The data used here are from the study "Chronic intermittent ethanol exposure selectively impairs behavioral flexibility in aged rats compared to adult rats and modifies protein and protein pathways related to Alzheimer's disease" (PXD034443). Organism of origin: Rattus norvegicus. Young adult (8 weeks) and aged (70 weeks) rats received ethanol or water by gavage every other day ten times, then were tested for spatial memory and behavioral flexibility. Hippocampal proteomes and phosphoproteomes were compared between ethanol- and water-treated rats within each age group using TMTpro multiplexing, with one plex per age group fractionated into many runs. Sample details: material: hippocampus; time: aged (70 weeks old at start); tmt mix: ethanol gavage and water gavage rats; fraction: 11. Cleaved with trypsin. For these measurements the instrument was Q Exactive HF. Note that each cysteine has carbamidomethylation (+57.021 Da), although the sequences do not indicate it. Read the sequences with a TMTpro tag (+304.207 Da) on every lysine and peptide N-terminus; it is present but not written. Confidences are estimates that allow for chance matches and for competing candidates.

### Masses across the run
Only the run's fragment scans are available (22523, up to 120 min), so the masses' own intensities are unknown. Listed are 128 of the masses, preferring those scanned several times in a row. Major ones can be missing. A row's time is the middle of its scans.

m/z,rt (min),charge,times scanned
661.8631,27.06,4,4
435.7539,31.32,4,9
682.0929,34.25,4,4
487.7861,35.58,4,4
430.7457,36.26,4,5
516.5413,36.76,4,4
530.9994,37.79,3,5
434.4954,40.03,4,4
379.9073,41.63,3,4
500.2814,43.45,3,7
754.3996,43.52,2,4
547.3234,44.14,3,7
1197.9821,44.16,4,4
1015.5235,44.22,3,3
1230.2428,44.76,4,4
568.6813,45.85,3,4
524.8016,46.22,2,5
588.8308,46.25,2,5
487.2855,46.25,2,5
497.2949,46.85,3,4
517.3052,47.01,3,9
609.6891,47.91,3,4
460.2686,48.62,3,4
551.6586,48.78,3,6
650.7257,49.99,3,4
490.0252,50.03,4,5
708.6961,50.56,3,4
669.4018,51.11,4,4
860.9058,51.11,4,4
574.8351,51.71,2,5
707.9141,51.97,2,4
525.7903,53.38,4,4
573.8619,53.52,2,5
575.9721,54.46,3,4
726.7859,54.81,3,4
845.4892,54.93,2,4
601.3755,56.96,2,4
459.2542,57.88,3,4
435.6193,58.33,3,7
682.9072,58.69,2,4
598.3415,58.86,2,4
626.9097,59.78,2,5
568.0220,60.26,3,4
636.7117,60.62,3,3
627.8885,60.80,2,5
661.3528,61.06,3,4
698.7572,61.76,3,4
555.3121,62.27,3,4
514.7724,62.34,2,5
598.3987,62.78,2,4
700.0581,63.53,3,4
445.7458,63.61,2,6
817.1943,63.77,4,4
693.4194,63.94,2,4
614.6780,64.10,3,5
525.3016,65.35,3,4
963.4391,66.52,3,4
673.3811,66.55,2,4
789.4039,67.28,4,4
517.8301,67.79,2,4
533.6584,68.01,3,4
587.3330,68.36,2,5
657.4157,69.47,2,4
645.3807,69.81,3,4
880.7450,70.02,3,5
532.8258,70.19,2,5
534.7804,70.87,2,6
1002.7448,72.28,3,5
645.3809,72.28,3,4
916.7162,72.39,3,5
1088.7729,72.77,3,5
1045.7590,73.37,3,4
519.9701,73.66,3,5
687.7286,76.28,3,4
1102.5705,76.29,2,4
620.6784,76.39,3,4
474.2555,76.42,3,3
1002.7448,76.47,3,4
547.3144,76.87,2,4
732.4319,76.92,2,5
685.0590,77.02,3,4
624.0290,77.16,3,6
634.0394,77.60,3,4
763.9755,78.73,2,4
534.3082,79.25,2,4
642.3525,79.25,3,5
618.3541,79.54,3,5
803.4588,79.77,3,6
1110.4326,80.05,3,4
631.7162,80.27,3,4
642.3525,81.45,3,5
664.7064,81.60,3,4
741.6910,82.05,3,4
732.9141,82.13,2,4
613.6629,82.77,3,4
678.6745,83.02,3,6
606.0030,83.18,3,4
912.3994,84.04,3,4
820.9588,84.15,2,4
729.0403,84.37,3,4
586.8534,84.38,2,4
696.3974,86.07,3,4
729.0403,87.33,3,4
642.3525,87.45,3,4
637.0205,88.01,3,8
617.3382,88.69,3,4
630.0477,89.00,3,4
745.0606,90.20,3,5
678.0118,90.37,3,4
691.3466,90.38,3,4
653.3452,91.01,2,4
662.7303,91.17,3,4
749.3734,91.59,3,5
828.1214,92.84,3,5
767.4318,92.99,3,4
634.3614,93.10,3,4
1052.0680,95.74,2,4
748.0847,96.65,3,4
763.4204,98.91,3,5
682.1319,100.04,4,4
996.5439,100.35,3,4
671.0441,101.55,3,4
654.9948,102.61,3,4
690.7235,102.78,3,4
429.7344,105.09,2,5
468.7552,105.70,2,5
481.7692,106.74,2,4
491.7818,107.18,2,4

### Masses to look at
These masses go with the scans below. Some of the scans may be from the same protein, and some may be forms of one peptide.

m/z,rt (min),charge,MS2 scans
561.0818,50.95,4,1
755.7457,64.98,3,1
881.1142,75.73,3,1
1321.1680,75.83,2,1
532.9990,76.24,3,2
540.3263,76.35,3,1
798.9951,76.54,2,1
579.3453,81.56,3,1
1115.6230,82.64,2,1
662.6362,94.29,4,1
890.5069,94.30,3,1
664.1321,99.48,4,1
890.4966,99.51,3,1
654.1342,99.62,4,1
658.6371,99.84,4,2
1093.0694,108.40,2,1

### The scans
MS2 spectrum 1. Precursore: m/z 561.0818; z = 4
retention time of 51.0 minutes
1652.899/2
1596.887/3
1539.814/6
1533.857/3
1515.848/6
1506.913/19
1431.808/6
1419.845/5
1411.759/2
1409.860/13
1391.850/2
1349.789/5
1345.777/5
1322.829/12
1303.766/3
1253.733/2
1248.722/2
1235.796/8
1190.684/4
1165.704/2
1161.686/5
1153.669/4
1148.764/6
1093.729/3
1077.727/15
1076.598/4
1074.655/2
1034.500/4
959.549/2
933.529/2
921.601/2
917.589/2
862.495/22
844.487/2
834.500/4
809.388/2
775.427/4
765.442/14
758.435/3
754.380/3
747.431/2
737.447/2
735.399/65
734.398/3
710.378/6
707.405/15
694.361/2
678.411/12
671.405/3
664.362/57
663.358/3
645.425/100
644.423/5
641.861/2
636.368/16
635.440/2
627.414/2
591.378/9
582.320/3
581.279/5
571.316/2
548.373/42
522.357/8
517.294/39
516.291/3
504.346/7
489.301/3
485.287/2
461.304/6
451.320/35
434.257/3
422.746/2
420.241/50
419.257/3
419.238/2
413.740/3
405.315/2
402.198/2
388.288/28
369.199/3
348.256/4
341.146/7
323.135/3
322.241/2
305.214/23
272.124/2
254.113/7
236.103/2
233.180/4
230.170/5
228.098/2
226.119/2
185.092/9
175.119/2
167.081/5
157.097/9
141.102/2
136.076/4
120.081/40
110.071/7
Call: DPFAPSSSAKPPK
Confidence in the match: 99%
Next best: none in contention
Fragment ions: 645.425 is y3, 735.399 is b4, 664.362 is b3, 420.241 is b1, 548.373 is y2, 120.081 is imm. F, 517.294 is b2, 451.320 is y1, 305.214 is whole tag, 862.495 is int PSSSAK, 1506.913 is y9, 636.368 is a3, 1077.727 is y4, 707.405 is a4, 1409.860 is y8, 678.411 is int SSAK, 1322.829 is y7, 591.378 is int SAK, 157.097 is int PS-CO, 185.092 is int PS, 1235.796 is y6, 254.113 is int PSS-H2O, 504.346 is int AK, 1148.764 is y5, 167.081 is int PS-H2O, 1596.887 is b10, 489.301 is a2, 627.414 is y3-H2O, 1391.850 is y8-H2O, 272.124 is int PSS

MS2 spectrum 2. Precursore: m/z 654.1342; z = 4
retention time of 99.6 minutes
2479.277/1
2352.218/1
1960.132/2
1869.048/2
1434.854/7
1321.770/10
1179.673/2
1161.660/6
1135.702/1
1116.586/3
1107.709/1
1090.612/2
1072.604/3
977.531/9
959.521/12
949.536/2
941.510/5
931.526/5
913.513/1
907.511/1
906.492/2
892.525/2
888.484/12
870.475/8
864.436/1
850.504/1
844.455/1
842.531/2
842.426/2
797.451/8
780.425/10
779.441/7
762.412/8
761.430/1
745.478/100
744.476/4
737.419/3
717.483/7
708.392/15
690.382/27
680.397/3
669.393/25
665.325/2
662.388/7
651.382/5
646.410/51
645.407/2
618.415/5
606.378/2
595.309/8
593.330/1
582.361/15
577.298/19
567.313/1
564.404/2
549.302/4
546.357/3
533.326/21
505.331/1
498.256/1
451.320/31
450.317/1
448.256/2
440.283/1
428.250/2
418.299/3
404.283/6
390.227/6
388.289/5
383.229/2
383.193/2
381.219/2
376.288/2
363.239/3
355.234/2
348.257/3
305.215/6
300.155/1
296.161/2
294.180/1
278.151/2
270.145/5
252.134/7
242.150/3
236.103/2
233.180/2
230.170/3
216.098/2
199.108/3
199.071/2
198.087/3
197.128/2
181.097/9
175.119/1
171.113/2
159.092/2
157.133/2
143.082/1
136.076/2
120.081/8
Call: VELVPPT[Dehydrated]LGEIPTAIQSMK
Confidence in the match: 55%
Next best: VELVPPTLGE[Dehydrated]IPTAIQSMK (30%)
Positional isomers that this scan does not fully resolve.
Fragment ions (first sequence): 745.478 is b4, 646.410 is b3, 451.320 is y1, 669.393 is y3, 533.326 is b2, 577.298 is int PPT[Dehydrated]LGE, 582.361 is y2, 780.425 is y4-NH3, 1321.770 is b10, 181.097 is int PT[Dehydrated], 797.451 is y4, 779.441 is y4-H2O, 252.134 is int PTA-H2O, 1434.854 is b11, 717.483 is a4, 404.283 is b1, 390.227 is y4-H2O^2, 305.215 is whole tag, 1161.660 is y8-H2O, 270.145 is int PTA, 651.382 is y3-H2O, 618.415 is a3, 242.150 is int IQ, 199.108 is int PT, 198.087 is int QS-H2O, 892.525 is y5-H2O, 171.113 is int LG, 383.229 is int IPTA, 216.098 is int QS, 448.256 is int PPT[Dehydrated]LG, 1869.048 is y15, 278.151 is int PPT[Dehydrated], 842.531 is b5, 383.193 is int T[Dehydrated]LGE, 376.288 is a1, 1179.673 is y8, 197.128 is int VP, 1107.709 is a8, 593.330 is int PT[Dehydrated]LGEI, 505.331 is a2, 300.155 is int LGE, 1135.702 is b8, 294.180 is int VPP

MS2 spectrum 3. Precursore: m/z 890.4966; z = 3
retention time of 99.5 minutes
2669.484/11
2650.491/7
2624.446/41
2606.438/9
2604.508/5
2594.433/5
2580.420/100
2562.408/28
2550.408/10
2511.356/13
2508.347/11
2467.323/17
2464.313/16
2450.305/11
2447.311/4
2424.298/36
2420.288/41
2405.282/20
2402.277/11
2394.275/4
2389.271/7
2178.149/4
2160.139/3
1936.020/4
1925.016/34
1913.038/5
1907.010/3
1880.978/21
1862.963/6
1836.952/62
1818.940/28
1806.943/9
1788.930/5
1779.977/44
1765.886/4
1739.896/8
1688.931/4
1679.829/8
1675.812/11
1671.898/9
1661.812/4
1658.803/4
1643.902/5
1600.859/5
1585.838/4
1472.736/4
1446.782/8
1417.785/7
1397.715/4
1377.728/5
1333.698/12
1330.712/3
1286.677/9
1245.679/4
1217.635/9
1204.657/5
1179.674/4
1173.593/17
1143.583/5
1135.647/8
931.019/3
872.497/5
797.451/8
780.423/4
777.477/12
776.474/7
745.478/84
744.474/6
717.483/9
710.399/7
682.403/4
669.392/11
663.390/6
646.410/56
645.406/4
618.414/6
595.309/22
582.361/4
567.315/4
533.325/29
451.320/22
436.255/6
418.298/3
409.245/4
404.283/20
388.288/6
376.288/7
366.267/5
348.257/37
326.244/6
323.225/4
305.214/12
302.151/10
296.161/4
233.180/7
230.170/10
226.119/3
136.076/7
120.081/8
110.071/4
Call: VELVPPTLGEIPTAIQSMK with a calcium ion in place of two protons (+37.947 Da) (unlocalised)
Confidence in the match: 90%
Next best: none in contention
Fragment ions: 745.478 is b4, 646.410 is b3, 1925.016 is y15, 533.325 is b2, 451.320 is y1, 404.283 is b1, 305.214 is whole tag, 669.392 is y3, 2669.484 is precursor, 717.483 is a4, 797.451 is y4, 376.288 is a1, 618.414 is a3, 1377.728 is b10, 582.361 is y2, 1179.674 is y8, 296.161 is int PPT, 409.245 is int PPTL, 780.423 is y4-NH3, 1907.010 is y15-H2O

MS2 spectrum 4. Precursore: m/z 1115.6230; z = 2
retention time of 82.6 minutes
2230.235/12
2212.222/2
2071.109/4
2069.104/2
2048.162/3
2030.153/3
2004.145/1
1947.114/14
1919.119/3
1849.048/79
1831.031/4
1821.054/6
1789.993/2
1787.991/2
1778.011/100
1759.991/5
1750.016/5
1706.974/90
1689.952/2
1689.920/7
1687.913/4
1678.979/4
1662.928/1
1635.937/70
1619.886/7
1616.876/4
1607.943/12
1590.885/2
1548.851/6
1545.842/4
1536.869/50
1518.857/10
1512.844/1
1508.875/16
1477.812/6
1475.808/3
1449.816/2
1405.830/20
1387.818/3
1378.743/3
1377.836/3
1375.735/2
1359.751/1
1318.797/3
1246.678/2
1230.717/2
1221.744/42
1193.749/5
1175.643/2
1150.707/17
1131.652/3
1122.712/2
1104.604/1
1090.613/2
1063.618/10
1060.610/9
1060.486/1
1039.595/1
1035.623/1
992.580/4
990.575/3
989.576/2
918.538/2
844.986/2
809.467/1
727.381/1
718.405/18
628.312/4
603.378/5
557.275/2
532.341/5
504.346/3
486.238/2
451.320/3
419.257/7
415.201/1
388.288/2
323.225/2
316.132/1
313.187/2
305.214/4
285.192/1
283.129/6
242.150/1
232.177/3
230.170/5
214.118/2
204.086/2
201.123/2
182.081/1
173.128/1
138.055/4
Call: NLADKAPSMVAAAVTY
Confidence in the match: 99%
Next best: none in contention
Fragment ions: 1778.011 is b12, 1706.974 is b11, 1849.048 is b13, 1635.937 is b10, 1536.869 is b9, 1221.744 is b6, 1405.830 is b8, 718.405 is b4, 1150.707 is b5, 1508.875 is a9, 1607.943 is a10, 2230.235 is precursor, 1518.857 is b9-H2O, 419.257 is b1, 1821.054 is a13, 283.129 is y2, 1750.016 is a12, 1193.749 is a6, 603.378 is b3, 1759.991 is b12-H2O, 532.341 is b2, 1678.979 is a11, 305.214 is whole tag, 1831.031 is b13-H2O, 504.346 is a2, 1318.797 is b7, 1387.818 is b8-H2O, 1377.836 is a8, 557.275 is int PSMVAA, 201.123 is int VT, 1122.712 is a5, 844.986 is b11-H2O^2, 214.118 is int AAA, 313.187 is int VAAA, 1689.952 is b11-NH3, 486.238 is int PSMVA, 182.081 is y1, 415.201 is int PSMV, 809.467 is b10-H2O^2, 1512.844 is y12, 316.132 is int PSM, 242.150 is int VAA, 173.128 is int VT-CO

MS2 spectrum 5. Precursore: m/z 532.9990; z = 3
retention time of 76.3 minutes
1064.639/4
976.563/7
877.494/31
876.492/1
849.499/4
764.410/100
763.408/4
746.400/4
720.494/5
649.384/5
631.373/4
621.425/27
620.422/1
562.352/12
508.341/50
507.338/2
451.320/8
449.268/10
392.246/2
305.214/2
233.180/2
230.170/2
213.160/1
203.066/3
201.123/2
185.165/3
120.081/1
Call: SGLSDIVLGK
Confidence in the match: 99%
Next best: none in contention
Fragment ions: 764.410 is b5, 508.341 is y2, 877.494 is b6, 621.425 is y3, 562.352 is b3, 449.268 is b2, 451.320 is y1, 976.563 is b7, 649.384 is b4, 720.494 is y4, 631.373 is b4-H2O, 746.400 is b5-H2O, 849.499 is a6, 185.165 is int IV-CO, 203.066 is int SD, 305.214 is whole tag, 392.246 is b1, 201.123 is int LS, 213.160 is int IV

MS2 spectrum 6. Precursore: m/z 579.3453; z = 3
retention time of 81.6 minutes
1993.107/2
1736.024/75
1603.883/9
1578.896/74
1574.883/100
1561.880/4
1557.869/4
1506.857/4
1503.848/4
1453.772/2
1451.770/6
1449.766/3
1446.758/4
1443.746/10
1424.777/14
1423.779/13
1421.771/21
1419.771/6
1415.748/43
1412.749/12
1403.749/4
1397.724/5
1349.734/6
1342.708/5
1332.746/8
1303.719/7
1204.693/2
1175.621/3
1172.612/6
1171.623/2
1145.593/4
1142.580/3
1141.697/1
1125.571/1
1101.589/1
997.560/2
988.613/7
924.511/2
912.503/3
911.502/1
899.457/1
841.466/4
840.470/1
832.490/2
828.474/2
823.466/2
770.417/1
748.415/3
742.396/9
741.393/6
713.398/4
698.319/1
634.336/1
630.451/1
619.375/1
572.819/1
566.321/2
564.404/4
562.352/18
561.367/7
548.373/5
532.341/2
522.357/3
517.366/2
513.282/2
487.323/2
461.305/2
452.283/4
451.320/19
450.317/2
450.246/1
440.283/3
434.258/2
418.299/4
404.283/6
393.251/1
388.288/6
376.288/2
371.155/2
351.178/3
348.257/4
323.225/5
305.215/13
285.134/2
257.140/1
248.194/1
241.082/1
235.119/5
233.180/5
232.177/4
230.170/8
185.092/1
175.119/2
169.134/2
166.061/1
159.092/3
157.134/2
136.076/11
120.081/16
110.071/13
Call: none found

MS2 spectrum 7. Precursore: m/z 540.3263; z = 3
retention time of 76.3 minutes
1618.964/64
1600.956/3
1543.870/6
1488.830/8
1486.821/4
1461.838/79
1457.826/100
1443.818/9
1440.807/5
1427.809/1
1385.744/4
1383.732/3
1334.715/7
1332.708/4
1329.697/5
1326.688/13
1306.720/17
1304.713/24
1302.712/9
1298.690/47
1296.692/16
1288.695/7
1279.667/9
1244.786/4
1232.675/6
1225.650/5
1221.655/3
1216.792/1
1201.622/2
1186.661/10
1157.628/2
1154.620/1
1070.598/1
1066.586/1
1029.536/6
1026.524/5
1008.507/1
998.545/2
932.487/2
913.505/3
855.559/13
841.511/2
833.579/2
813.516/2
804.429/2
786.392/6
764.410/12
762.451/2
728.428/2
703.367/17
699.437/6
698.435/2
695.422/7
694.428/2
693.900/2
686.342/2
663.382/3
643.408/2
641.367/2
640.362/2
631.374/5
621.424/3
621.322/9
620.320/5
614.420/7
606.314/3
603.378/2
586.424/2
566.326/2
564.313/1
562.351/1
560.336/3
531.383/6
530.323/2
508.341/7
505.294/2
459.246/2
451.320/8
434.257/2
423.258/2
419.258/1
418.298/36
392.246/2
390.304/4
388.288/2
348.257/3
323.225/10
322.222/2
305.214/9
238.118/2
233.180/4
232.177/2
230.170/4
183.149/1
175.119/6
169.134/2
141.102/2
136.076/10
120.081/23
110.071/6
Call: SGLSDIVLGK plus a sodium ion in place of a proton (+21.982 Da), site not determined
Confidence in the match: 40%
Next best: none in contention
Fragment ions: 1618.964 is precursor, 305.214 is whole tag, 451.320 is y1, 508.341 is y2, 786.392 is b5, 631.374 is b4-H2O, 621.424 is y3, 833.579 is y5, 998.545 is b7, 392.246 is b1, 562.351 is b3

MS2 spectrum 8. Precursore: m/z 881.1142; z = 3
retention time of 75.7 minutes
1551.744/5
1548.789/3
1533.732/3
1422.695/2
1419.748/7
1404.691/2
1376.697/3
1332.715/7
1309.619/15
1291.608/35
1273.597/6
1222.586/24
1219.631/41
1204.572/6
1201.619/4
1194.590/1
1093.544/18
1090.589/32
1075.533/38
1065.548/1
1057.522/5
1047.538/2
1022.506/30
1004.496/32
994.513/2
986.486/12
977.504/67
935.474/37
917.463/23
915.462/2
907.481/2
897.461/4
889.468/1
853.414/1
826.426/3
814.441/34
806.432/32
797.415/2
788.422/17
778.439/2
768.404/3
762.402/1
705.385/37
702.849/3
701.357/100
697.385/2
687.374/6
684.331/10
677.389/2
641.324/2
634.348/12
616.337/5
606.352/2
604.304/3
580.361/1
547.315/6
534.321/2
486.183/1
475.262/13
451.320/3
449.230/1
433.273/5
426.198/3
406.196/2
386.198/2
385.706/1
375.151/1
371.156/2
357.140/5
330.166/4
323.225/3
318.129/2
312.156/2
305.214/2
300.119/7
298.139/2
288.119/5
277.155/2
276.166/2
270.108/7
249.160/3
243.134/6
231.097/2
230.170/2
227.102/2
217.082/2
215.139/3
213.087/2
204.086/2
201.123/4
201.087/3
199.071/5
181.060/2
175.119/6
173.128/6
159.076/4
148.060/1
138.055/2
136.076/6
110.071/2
Call: QNSATESAESIEIYIPEAQTR
Confidence in the match: 99%
Next best: none in contention
Fragment ions: 701.357 is y6, 977.504 is y8, 1219.631 is y10, 1075.533 is b8-H2O, 705.385 is b4, 935.474 is b6, 1291.608 is b10-H2O, 814.441 is y7, 1090.589 is y9, 806.432 is b5, 1004.496 is y18^2, 1022.506 is b7, 1222.586 is b9, 917.463 is b6-H2O, 1093.544 is b8, 788.422 is b5-H2O, 1309.619 is b10, 475.262 is y4, 634.348 is b3, 684.331 is y6-NH3, 1419.748 is y12, 300.119 is int TES-H2O, 270.108 is int ESA-H2O, 1332.715 is y11, 687.374 is b4-H2O, 547.315 is b2, 175.119 is y1, 136.076 is imm. Y, 243.134 is int IE, 173.128 is int SI-CO, 1204.572 is b9-H2O, 288.119 is int ESA, 1551.744 is b12, 433.273 is b1, 199.071 is int ES-H2O, 616.337 is b3-H2O, 330.166 is int ESI, 201.123 is int SI, 159.076 is int SA, 1201.619 is y10-H2O, 201.087 is int AE, 426.198 is int PEAQ, 1548.789 is y13, 604.304 is y5, 215.139 is int IE-CO, 249.160 is int IY-CO, 1533.732 is b12-H2O, 298.139 is int PEA, 994.513 is a7, 227.102 is int PE, 231.097 is int TE, 677.389 is a4, 1422.695 is b11, 277.155 is int IY, 907.481 is a6, 797.415 is y7-NH3, 312.156 is int ESI-H2O, 276.166 is y2, 217.082 is int ES, 778.439 is a5, 213.087 is int TE-H2O, 1404.691 is b11-H2O, 305.214 is whole tag, 318.129 is int TES, 606.352 is a3, 406.196 is int EIY, 1065.548 is a8, 375.151 is int SAES, 1194.590 is a9

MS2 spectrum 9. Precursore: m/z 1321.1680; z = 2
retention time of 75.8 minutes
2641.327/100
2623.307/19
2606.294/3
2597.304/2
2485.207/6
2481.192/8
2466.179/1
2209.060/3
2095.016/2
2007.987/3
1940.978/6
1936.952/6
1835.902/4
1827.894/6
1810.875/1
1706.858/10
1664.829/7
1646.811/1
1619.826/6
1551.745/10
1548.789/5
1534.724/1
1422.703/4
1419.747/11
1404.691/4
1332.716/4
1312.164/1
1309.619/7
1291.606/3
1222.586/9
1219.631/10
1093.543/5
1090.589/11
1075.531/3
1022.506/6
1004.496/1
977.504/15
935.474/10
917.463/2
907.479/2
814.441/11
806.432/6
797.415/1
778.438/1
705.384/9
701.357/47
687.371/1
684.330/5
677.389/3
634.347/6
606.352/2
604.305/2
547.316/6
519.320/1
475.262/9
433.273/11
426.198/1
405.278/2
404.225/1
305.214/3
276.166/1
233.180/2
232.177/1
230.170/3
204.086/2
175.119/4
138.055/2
The same neutral mass as scan 8, at another charge and at about the same time. Shared peaks include scan 8's y7, y8, y9, y10, y11, y12, y13 and y18^2.
Call: QNSATESAESIEIYIPEAQTR
Confidence in the match: 99%
Next best: none in contention
Fragment ions: 2641.327 is precursor, 701.357 is y6, 977.504 is y8, 1090.589 is y9, 433.273 is b1, 1419.747 is y12, 814.441 is y7, 1551.745 is b12, 1706.858 is y15, 1219.631 is y10, 935.474 is b6, 475.262 is y4, 1222.586 is b9, 705.384 is b4, 1309.619 is b10, 1664.829 is b13, 634.347 is b3, 806.432 is b5, 1827.894 is b14, 1936.952 is y17, 1940.978 is b15, 1022.506 is b7, 547.316 is b2, 1619.826 is y14, 1548.789 is y13, 1093.543 is b8, 684.330 is y6-NH3, 1404.691 is b11-H2O, 1835.902 is y16, 1422.703 is b11, 1332.716 is y11, 175.119 is y1, 2007.987 is y18, 2209.060 is y20, 305.214 is whole tag, 1291.606 is b10-H2O, 1075.531 is b8-H2O, 677.389 is a4, 2095.016 is y19, 405.278 is a1, 606.352 is a3, 917.463 is b6-H2O, 907.479 is a6, 604.305 is y5, 276.166 is y2, 404.225 is y3, 1004.496 is y18^2, 797.415 is y7-NH3, 519.320 is a2, 687.371 is b4-H2O, 1646.811 is b13-H2O, 426.198 is int PEAQ, 1534.724 is b12-NH3, 1810.875 is b14-NH3, 1312.164 is precursor-H2O^2, 778.438 is a5

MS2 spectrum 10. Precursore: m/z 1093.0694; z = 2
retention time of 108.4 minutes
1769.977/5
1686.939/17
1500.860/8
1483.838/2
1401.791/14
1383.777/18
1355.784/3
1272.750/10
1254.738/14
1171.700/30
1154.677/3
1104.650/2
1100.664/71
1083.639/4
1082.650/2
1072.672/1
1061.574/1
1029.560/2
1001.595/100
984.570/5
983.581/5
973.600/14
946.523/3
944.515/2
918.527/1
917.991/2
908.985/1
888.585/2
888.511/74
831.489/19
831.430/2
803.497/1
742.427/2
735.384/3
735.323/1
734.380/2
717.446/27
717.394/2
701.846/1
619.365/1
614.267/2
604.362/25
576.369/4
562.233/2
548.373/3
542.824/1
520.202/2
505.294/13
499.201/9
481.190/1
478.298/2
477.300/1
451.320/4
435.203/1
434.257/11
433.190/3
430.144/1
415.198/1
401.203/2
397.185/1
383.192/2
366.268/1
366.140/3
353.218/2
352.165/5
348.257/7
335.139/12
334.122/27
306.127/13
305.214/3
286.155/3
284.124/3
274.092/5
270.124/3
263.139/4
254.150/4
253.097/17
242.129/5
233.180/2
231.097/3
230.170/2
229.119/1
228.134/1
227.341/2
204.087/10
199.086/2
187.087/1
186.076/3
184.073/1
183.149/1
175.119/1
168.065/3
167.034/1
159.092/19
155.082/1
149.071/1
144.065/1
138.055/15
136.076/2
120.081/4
Call: EAVLNGLVATEVWM[Oxidation]WF
Confidence in the match: 99%
Next best: none in contention
Fragment ions: 1001.595 is b7, 888.511 is b6, 1100.664 is b8, 1171.700 is b9, 334.122 is int WM[Oxidation], 717.446 is b4, 604.362 is b3, 831.489 is b5, 159.092 is imm. W, 1383.777 is b11-H2O, 1686.939 is b13, 1254.738 is b10-H2O, 1401.791 is b11, 973.600 is a7, 306.127 is int WM[Oxidation]-CO, 505.294 is b2, 434.257 is b1, 1272.750 is b10, 499.201 is y3, 1500.860 is b12, 984.570 is b7-NH3, 352.165 is y2, 983.581 is b7-H2O, 1769.977 is b14-CH4SO, 1083.639 is b8-NH3, 576.369 is a3, 120.081 is imm. F, 231.097 is int TE, 433.190 is int VWM[Oxidation], 305.214 is whole tag, 286.155 is int VW, 1154.677 is b9-NH3, 401.203 is int VATE, 1082.650 is b8-H2O, 562.233 is int EVWM[Oxidation], 1483.838 is b12-NH3, 520.202 is int WM[Oxidation]W, 397.185 is int EVW-H2O, 477.300 is a2, 415.198 is int EVW, 481.190 is y3-H2O, 228.134 is int LN, 1072.672 is a8, 435.203 is y3-CH4SO, 803.497 is a5, 229.119 is int EV

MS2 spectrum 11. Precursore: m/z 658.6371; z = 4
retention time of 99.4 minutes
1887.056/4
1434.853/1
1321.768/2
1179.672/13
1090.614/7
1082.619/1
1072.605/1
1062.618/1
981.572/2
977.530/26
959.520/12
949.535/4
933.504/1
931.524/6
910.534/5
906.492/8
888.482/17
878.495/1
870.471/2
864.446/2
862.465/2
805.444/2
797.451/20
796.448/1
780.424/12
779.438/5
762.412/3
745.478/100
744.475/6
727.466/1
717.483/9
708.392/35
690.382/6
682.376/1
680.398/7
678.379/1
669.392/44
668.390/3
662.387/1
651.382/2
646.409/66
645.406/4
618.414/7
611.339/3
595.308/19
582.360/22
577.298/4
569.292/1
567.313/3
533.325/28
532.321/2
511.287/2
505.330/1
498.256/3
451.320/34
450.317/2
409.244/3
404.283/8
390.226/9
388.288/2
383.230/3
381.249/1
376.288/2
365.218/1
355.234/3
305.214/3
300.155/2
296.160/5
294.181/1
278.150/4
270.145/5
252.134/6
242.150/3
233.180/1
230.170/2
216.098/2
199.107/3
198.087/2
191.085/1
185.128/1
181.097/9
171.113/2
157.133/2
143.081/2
Relative to scan 3, this peptide measures about 37.95 Da lighter. The peaks in common include that scan's b2, b3, b4, y1, y2, y3, y4 and y8. Moved by the same mass: that scan's y15 to 1887.056.
Call: VELVPPTLGEIPTAIQSMK
Confidence in the match: 99%
Next best: none in contention
Fragment ions: 745.478 is b4, 646.409 is b3, 669.392 is y3, 451.320 is y1, 533.325 is b2, 582.360 is y2, 797.451 is y4, 595.308 is int PPTLGE, 1179.672 is y8, 780.424 is y4-NH3, 717.483 is a4, 390.226 is y4-H2O^2, 181.097 is int PT-H2O, 404.283 is b1, 618.414 is a3, 252.134 is int PTA-H2O, 270.145 is int PTA, 779.438 is y4-H2O, 296.160 is int PPT, 910.534 is y5, 278.150 is int PPT-H2O, 1887.056 is y15, 498.256 is int PTLGE, 242.150 is int IQ, 409.244 is int PPTL, 305.214 is whole tag, 199.107 is int PT, 383.230 is int IPTA, 611.339 is int PTLGEI, 171.113 is int LG, 157.133 is int AI-CO, 198.087 is int QS-H2O, 376.288 is a1, 651.382 is y3-H2O, 300.155 is int LGE, 1321.768 is b10-H2O, 216.098 is int QS, 511.287 is int PTAIQ, 981.572 is y6, 505.330 is a2, 1434.853 is b11-H2O, 294.181 is int VPP, 796.448 is y12^2, 1082.619 is y7, 727.466 is b4-H2O, 185.128 is int AI

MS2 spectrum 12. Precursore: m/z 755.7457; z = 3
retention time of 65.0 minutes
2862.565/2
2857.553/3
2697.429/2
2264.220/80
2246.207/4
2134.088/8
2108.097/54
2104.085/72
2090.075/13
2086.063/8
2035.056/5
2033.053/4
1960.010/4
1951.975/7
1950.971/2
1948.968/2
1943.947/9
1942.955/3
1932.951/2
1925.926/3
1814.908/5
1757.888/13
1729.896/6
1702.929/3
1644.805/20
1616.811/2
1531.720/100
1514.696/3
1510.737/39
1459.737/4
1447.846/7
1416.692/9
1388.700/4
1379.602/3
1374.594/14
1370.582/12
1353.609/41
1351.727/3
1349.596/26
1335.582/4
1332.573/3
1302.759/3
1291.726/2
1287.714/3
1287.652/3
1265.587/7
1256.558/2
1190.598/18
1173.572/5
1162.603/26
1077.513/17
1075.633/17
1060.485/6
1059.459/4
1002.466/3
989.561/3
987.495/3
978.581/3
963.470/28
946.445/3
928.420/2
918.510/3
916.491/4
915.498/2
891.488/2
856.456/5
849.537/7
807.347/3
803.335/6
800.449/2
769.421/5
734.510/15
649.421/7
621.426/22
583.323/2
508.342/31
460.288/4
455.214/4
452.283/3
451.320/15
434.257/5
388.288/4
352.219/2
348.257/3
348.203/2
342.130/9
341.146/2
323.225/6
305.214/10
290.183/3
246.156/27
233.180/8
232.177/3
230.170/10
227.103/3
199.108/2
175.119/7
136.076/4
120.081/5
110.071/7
Call: EEREN[Deamidated]NLPEDILGK
Confidence in the match: 95%
Next best: none in contention
Fragment ions: 1531.720 is b10, 508.342 is y2, 963.470 is b5, 1162.603 is a7, 621.426 is y3, 1644.805 is b11, 1190.598 is b7, 1077.513 is b6, 1075.633 is y7, 734.510 is y4, 451.320 is y1, 1757.888 is b12, 305.214 is whole tag, 342.130 is int PED, 1416.692 is b9, 849.537 is y5, 1060.485 is b6-NH3, 1729.896 is a12, 1814.908 is b13, 1173.572 is b7-NH3, 434.257 is b1, 1388.700 is a9, 916.491 is y13^2, 455.214 is int LPED, 1302.759 is y9, 1514.696 is b10-NH3, 1287.652 is b8, 946.445 is b5-NH3, 1702.929 is y12, 978.581 is y6, 1616.811 is a11

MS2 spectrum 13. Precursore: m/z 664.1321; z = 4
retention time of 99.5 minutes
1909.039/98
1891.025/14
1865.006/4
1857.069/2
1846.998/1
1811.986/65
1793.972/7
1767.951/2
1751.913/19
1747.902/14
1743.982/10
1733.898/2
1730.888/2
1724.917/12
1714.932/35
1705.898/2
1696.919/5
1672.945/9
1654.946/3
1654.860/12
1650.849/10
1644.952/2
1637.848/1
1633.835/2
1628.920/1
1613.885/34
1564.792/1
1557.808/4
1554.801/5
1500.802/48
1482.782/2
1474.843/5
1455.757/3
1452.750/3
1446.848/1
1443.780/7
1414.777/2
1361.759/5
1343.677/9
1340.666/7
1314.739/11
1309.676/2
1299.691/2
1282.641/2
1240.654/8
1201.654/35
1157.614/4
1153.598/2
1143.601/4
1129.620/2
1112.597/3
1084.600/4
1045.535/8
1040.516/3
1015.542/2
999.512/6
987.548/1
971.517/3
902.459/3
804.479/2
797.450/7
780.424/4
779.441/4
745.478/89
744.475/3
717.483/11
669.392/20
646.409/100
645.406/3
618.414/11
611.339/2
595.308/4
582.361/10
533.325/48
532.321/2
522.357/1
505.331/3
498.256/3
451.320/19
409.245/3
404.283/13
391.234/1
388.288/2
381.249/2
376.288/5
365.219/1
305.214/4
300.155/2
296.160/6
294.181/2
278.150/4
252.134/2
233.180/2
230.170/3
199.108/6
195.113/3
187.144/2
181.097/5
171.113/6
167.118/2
Relative to scan 11, this peptide measures about 21.98 Da heavier. Recurring here: scan 11's b1, b2, b3, b4, y1, y2, y3 and y4. Moved by the same mass: scan 11's y15 to 1909.039.
Call: VELVPPTLGEIPTAIQSMK, carrying a sodium ion in place of a proton (+21.982 Da) at an undetermined site
Confidence in the match: 90%
Next best: none in contention
Fragment ions: 646.409 is b3, 1909.039 is y15, 745.478 is b4, 1811.986 is y14, 533.325 is b2, 1500.802 is y11, 1714.932 is y13, 1613.885 is y12, 669.392 is y3, 451.320 is y1, 1891.025 is y15-H2O, 404.283 is b1, 717.483 is a4, 618.414 is a3, 582.361 is y2, 1743.982 is b14, 1672.945 is b13, 1793.972 is y14-H2O, 1443.780 is y10, 797.450 is y4, 296.160 is int PPT, 171.113 is int LG, 199.108 is int PT, 1474.843 is b11, 1696.919 is y13-H2O, 1361.759 is b10, 181.097 is int PT-H2O, 376.288 is a1, 779.441 is y4-H2O, 278.150 is int PPT-H2O, 780.424 is y4-NH3, 305.214 is whole tag, 195.113 is int PP, 505.331 is a2, 1654.946 is b13-H2O, 409.245 is int PPTL, 1482.782 is y11-H2O, 1857.069 is b15, 1644.952 is a13, 294.181 is int VPP, 167.118 is int PP-CO, 1446.848 is a11

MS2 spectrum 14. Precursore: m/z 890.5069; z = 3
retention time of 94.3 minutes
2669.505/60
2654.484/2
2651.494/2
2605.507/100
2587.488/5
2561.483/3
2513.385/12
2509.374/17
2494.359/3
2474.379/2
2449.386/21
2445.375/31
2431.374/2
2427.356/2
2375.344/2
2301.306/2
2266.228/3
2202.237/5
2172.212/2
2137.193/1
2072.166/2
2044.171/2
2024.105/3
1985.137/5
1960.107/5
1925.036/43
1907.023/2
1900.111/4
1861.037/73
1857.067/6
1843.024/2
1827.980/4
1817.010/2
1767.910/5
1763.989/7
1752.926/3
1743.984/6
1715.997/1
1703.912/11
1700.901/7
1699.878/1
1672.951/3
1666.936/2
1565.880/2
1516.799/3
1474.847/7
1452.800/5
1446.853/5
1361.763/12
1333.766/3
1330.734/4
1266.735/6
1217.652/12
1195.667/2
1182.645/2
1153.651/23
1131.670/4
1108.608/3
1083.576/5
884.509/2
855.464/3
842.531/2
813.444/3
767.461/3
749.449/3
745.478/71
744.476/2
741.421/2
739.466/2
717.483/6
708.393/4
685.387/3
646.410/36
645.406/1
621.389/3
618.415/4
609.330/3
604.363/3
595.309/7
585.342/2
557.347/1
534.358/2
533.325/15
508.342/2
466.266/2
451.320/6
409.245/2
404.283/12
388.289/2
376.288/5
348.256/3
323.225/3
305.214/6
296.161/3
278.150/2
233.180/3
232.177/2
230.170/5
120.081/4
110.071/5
Against scan 13, the neutral mass is about 16.00 Da heavier. The peaks in common include scan 13's b3, b4, b10, b11, b13, b14, b15 and y1. Moved by the same mass: scan 13's y3 to 685.387, y4 to 813.444, y11 to 1516.799, y14 to 1827.980, y15 to 1925.036.
Call: VELVPPTLGEIPTAIQSM[Oxidation]K with a sodium ion in place of a proton (+21.982 Da) (unlocalised)
Confidence in the match: 90%
Next best: none in contention
Fragment ions: 1861.037 is y15-CH4SO, 745.478 is b4, 2669.505 is precursor, 1925.036 is y15, 646.410 is b3, 533.325 is b2, 404.283 is b1, 1361.763 is b10, 1763.989 is y14-CH4SO, 1474.847 is b11, 717.483 is a4, 1743.984 is b14, 451.320 is y1, 305.214 is whole tag, 1857.067 is b15, 1446.853 is a11, 376.288 is a1, 1960.107 is y16-CH4SO, 2202.237 is y18-CH4SO, 1452.800 is y11-CH4SO, 1985.137 is b16, 1131.670 is y8-CH4SO, 618.415 is a3, 1827.980 is y14, 621.389 is y3-CH4SO, 1672.951 is b13, 1333.766 is a10, 2266.228 is y18, 2024.105 is y16, 1516.799 is y11, 749.449 is y4-CH4SO, 813.444 is y4, 685.387 is y3, 296.161 is int PPT, 1565.880 is y12-CH4SO, 1195.667 is y8, 466.266 is int PPTLG, 1907.023 is y15-H2O, 2072.166 is b17, 2044.171 is a17, 1666.936 is y13-CH4SO, 884.509 is precursor-H2O^3, 409.245 is int PPTL, 534.358 is y2-CH4SO, 842.531 is b5, 278.150 is int PPT-H2O, 2137.193 is y17, 1715.997 is a14

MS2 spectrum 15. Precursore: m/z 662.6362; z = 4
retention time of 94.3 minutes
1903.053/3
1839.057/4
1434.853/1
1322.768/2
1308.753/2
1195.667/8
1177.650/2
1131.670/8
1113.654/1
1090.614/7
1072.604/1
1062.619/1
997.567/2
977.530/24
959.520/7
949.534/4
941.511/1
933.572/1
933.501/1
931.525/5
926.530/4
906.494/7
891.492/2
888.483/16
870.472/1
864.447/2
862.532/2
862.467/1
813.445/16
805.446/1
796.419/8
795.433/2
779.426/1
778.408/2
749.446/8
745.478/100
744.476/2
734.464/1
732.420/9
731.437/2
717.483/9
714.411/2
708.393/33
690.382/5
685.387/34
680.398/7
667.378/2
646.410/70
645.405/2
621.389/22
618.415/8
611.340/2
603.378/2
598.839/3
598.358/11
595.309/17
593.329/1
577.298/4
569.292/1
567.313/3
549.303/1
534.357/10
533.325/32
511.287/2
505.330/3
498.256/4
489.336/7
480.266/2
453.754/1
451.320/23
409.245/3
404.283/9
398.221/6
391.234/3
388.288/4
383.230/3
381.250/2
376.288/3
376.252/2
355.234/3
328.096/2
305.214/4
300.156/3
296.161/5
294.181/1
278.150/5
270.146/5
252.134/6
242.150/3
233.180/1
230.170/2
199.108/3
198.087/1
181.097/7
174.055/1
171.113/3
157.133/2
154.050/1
Compared with scan 11, the neutral mass is about 16.00 Da heavier. Recurring here: scan 11's b1, b2, b3, b4 and y1. Shifted by that mass: scan 11's y2 to 598.358, y3 to 685.387, y4 to 813.445, y5 to 926.530, y6 to 997.567.
Call: VELVPPTLGEIPTAIQSM[Oxidation]K
Confidence in the match: 99%
Next best: none in contention
Fragment ions: 745.478 is b4, 646.410 is b3, 685.387 is y3, 533.325 is b2, 451.320 is y1, 621.389 is y3-CH4SO, 595.309 is int PPTLGE, 813.445 is y4, 598.358 is y2, 534.357 is y2-CH4SO, 717.483 is a4, 404.283 is b1, 749.446 is y4-CH4SO, 1131.670 is y8-CH4SO, 796.419 is y4-NH3, 1195.667 is y8, 618.415 is a3, 181.097 is int PT-H2O, 252.134 is int PTA-H2O, 398.221 is y4-H2O^2, 270.146 is int PTA, 296.161 is int PPT, 278.150 is int PPT-H2O, 305.214 is whole tag, 926.530 is y5, 498.256 is int PTLGE, 1839.057 is y15-CH4SO, 199.108 is int PT, 383.230 is int IPTA, 409.245 is int PPTL, 376.288 is a1, 1903.053 is y15, 300.156 is int LGE, 242.150 is int IQ, 171.113 is int LG, 505.330 is a2, 611.340 is int PTLGEI, 1177.650 is y8-H2O, 862.532 is y5-CH4SO, 511.287 is int PTAIQ, 667.378 is y3-H2O, 1308.753 is y9, 997.567 is y6, 795.433 is y4-H2O, 1434.853 is b11-H2O, 294.181 is int VPP, 933.572 is y6-CH4SO

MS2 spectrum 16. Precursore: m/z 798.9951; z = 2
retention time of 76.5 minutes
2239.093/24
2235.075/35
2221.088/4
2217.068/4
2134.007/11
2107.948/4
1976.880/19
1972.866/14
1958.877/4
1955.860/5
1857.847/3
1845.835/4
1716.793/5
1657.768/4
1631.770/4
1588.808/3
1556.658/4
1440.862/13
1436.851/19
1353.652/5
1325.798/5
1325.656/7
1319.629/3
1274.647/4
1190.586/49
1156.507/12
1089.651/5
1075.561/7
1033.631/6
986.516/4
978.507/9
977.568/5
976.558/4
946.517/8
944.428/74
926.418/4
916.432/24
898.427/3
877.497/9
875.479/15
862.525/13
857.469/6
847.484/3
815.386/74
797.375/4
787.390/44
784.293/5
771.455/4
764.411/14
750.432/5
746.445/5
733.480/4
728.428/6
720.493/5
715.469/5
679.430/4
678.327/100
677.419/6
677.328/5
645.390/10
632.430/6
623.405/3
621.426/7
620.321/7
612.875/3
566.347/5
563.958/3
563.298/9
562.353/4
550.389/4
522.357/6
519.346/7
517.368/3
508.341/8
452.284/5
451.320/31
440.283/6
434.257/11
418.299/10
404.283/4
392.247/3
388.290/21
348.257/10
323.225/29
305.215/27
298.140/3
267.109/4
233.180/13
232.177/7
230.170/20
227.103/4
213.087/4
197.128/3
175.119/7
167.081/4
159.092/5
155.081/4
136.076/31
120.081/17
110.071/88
The same neutral mass as scan 5, at another charge and at about the same time. Recurring here: scan 5's b3, b5, b6, b7, y1, y2, y3 and y4.
Call: SGLSDIVLGK
Confidence in the match: 90%
Next best: none in contention
Fragment ions: 451.320 is y1, 305.215 is whole tag, 764.411 is b5, 877.497 is b6, 508.341 is y2, 621.426 is y3, 720.493 is y4, 1089.651 is b8, 566.347 is y8-NH3^2, 562.353 is b3, 976.558 is b7, 392.247 is b1

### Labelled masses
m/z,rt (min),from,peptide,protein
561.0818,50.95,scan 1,DPFAPSSSAKPPK,Eps15l1
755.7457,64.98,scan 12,EEREN[Deamidated]NLPEDILGK,Dlgap1
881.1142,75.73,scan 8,QNSATESAESIEIYIPEAQTR,Dlgap1
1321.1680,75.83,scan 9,QNSATESAESIEIYIPEAQTR,Dlgap1
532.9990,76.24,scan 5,SGLSDIVLGK,Eps15l1
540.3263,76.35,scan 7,"SGLSDIVLGK and a sodium ion in place of a proton (+21.982 Da), position not fixed by the fragments (only a guess)","Eps15l1, if the peptide is right"
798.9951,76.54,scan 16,SGLSDIVLGK,Eps15l1
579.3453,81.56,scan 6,not assigned,-
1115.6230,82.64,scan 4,NLADKAPSMVAAAVTY,Atp5mg
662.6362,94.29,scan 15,VELVPPTLGEIPTAIQSM[Oxidation]K,Atp5mg
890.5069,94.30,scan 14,VELVPPTLGEIPTAIQSM[Oxidation]K + a sodium ion in place of a proton (+21.982 Da) (site open),Atp5mg
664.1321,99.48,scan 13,"VELVPPTLGEIPTAIQSMK and a sodium ion in place of a proton (+21.982 Da), position not fixed by the fragments",Atp5mg
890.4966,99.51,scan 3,"VELVPPTLGEIPTAIQSMK plus a calcium ion in place of two protons (+37.947 Da), site not determined",Atp5mg
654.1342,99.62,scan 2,VELVPPT[Dehydrated]LGEIPTAIQSMK (site uncertain),Atp5mg
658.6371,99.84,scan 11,VELVPPTLGEIPTAIQSMK,Atp5mg
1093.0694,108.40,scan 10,EAVLNGLVATEVWM[Oxidation]WF,Atp5mg

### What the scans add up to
- Scans 1, 5 and 16: 2 peptides of Epidermal growth factor receptor substrate 15-like 1 (Eps15l1, A0A8I6A726). These scans cover residues 46-55 and 855-867 of its 925 residues. Scan 7 may belong here too.
- Scans 2, 3, 4, 10, 11, 13, 14 and 15: 3 peptides of ATP synthase F(0) complex subunit g, mitochondrial (Atp5mg, Q6PDU7). These scans cover residues 7-22, 36-54 and 72-87 of its 103 residues.
- Scans 8, 9 and 12: 2 peptides of Disks large-associated protein 1 (Dlgap1, P97836). These scans cover residues 832-845 and 971-991 of its 992 residues.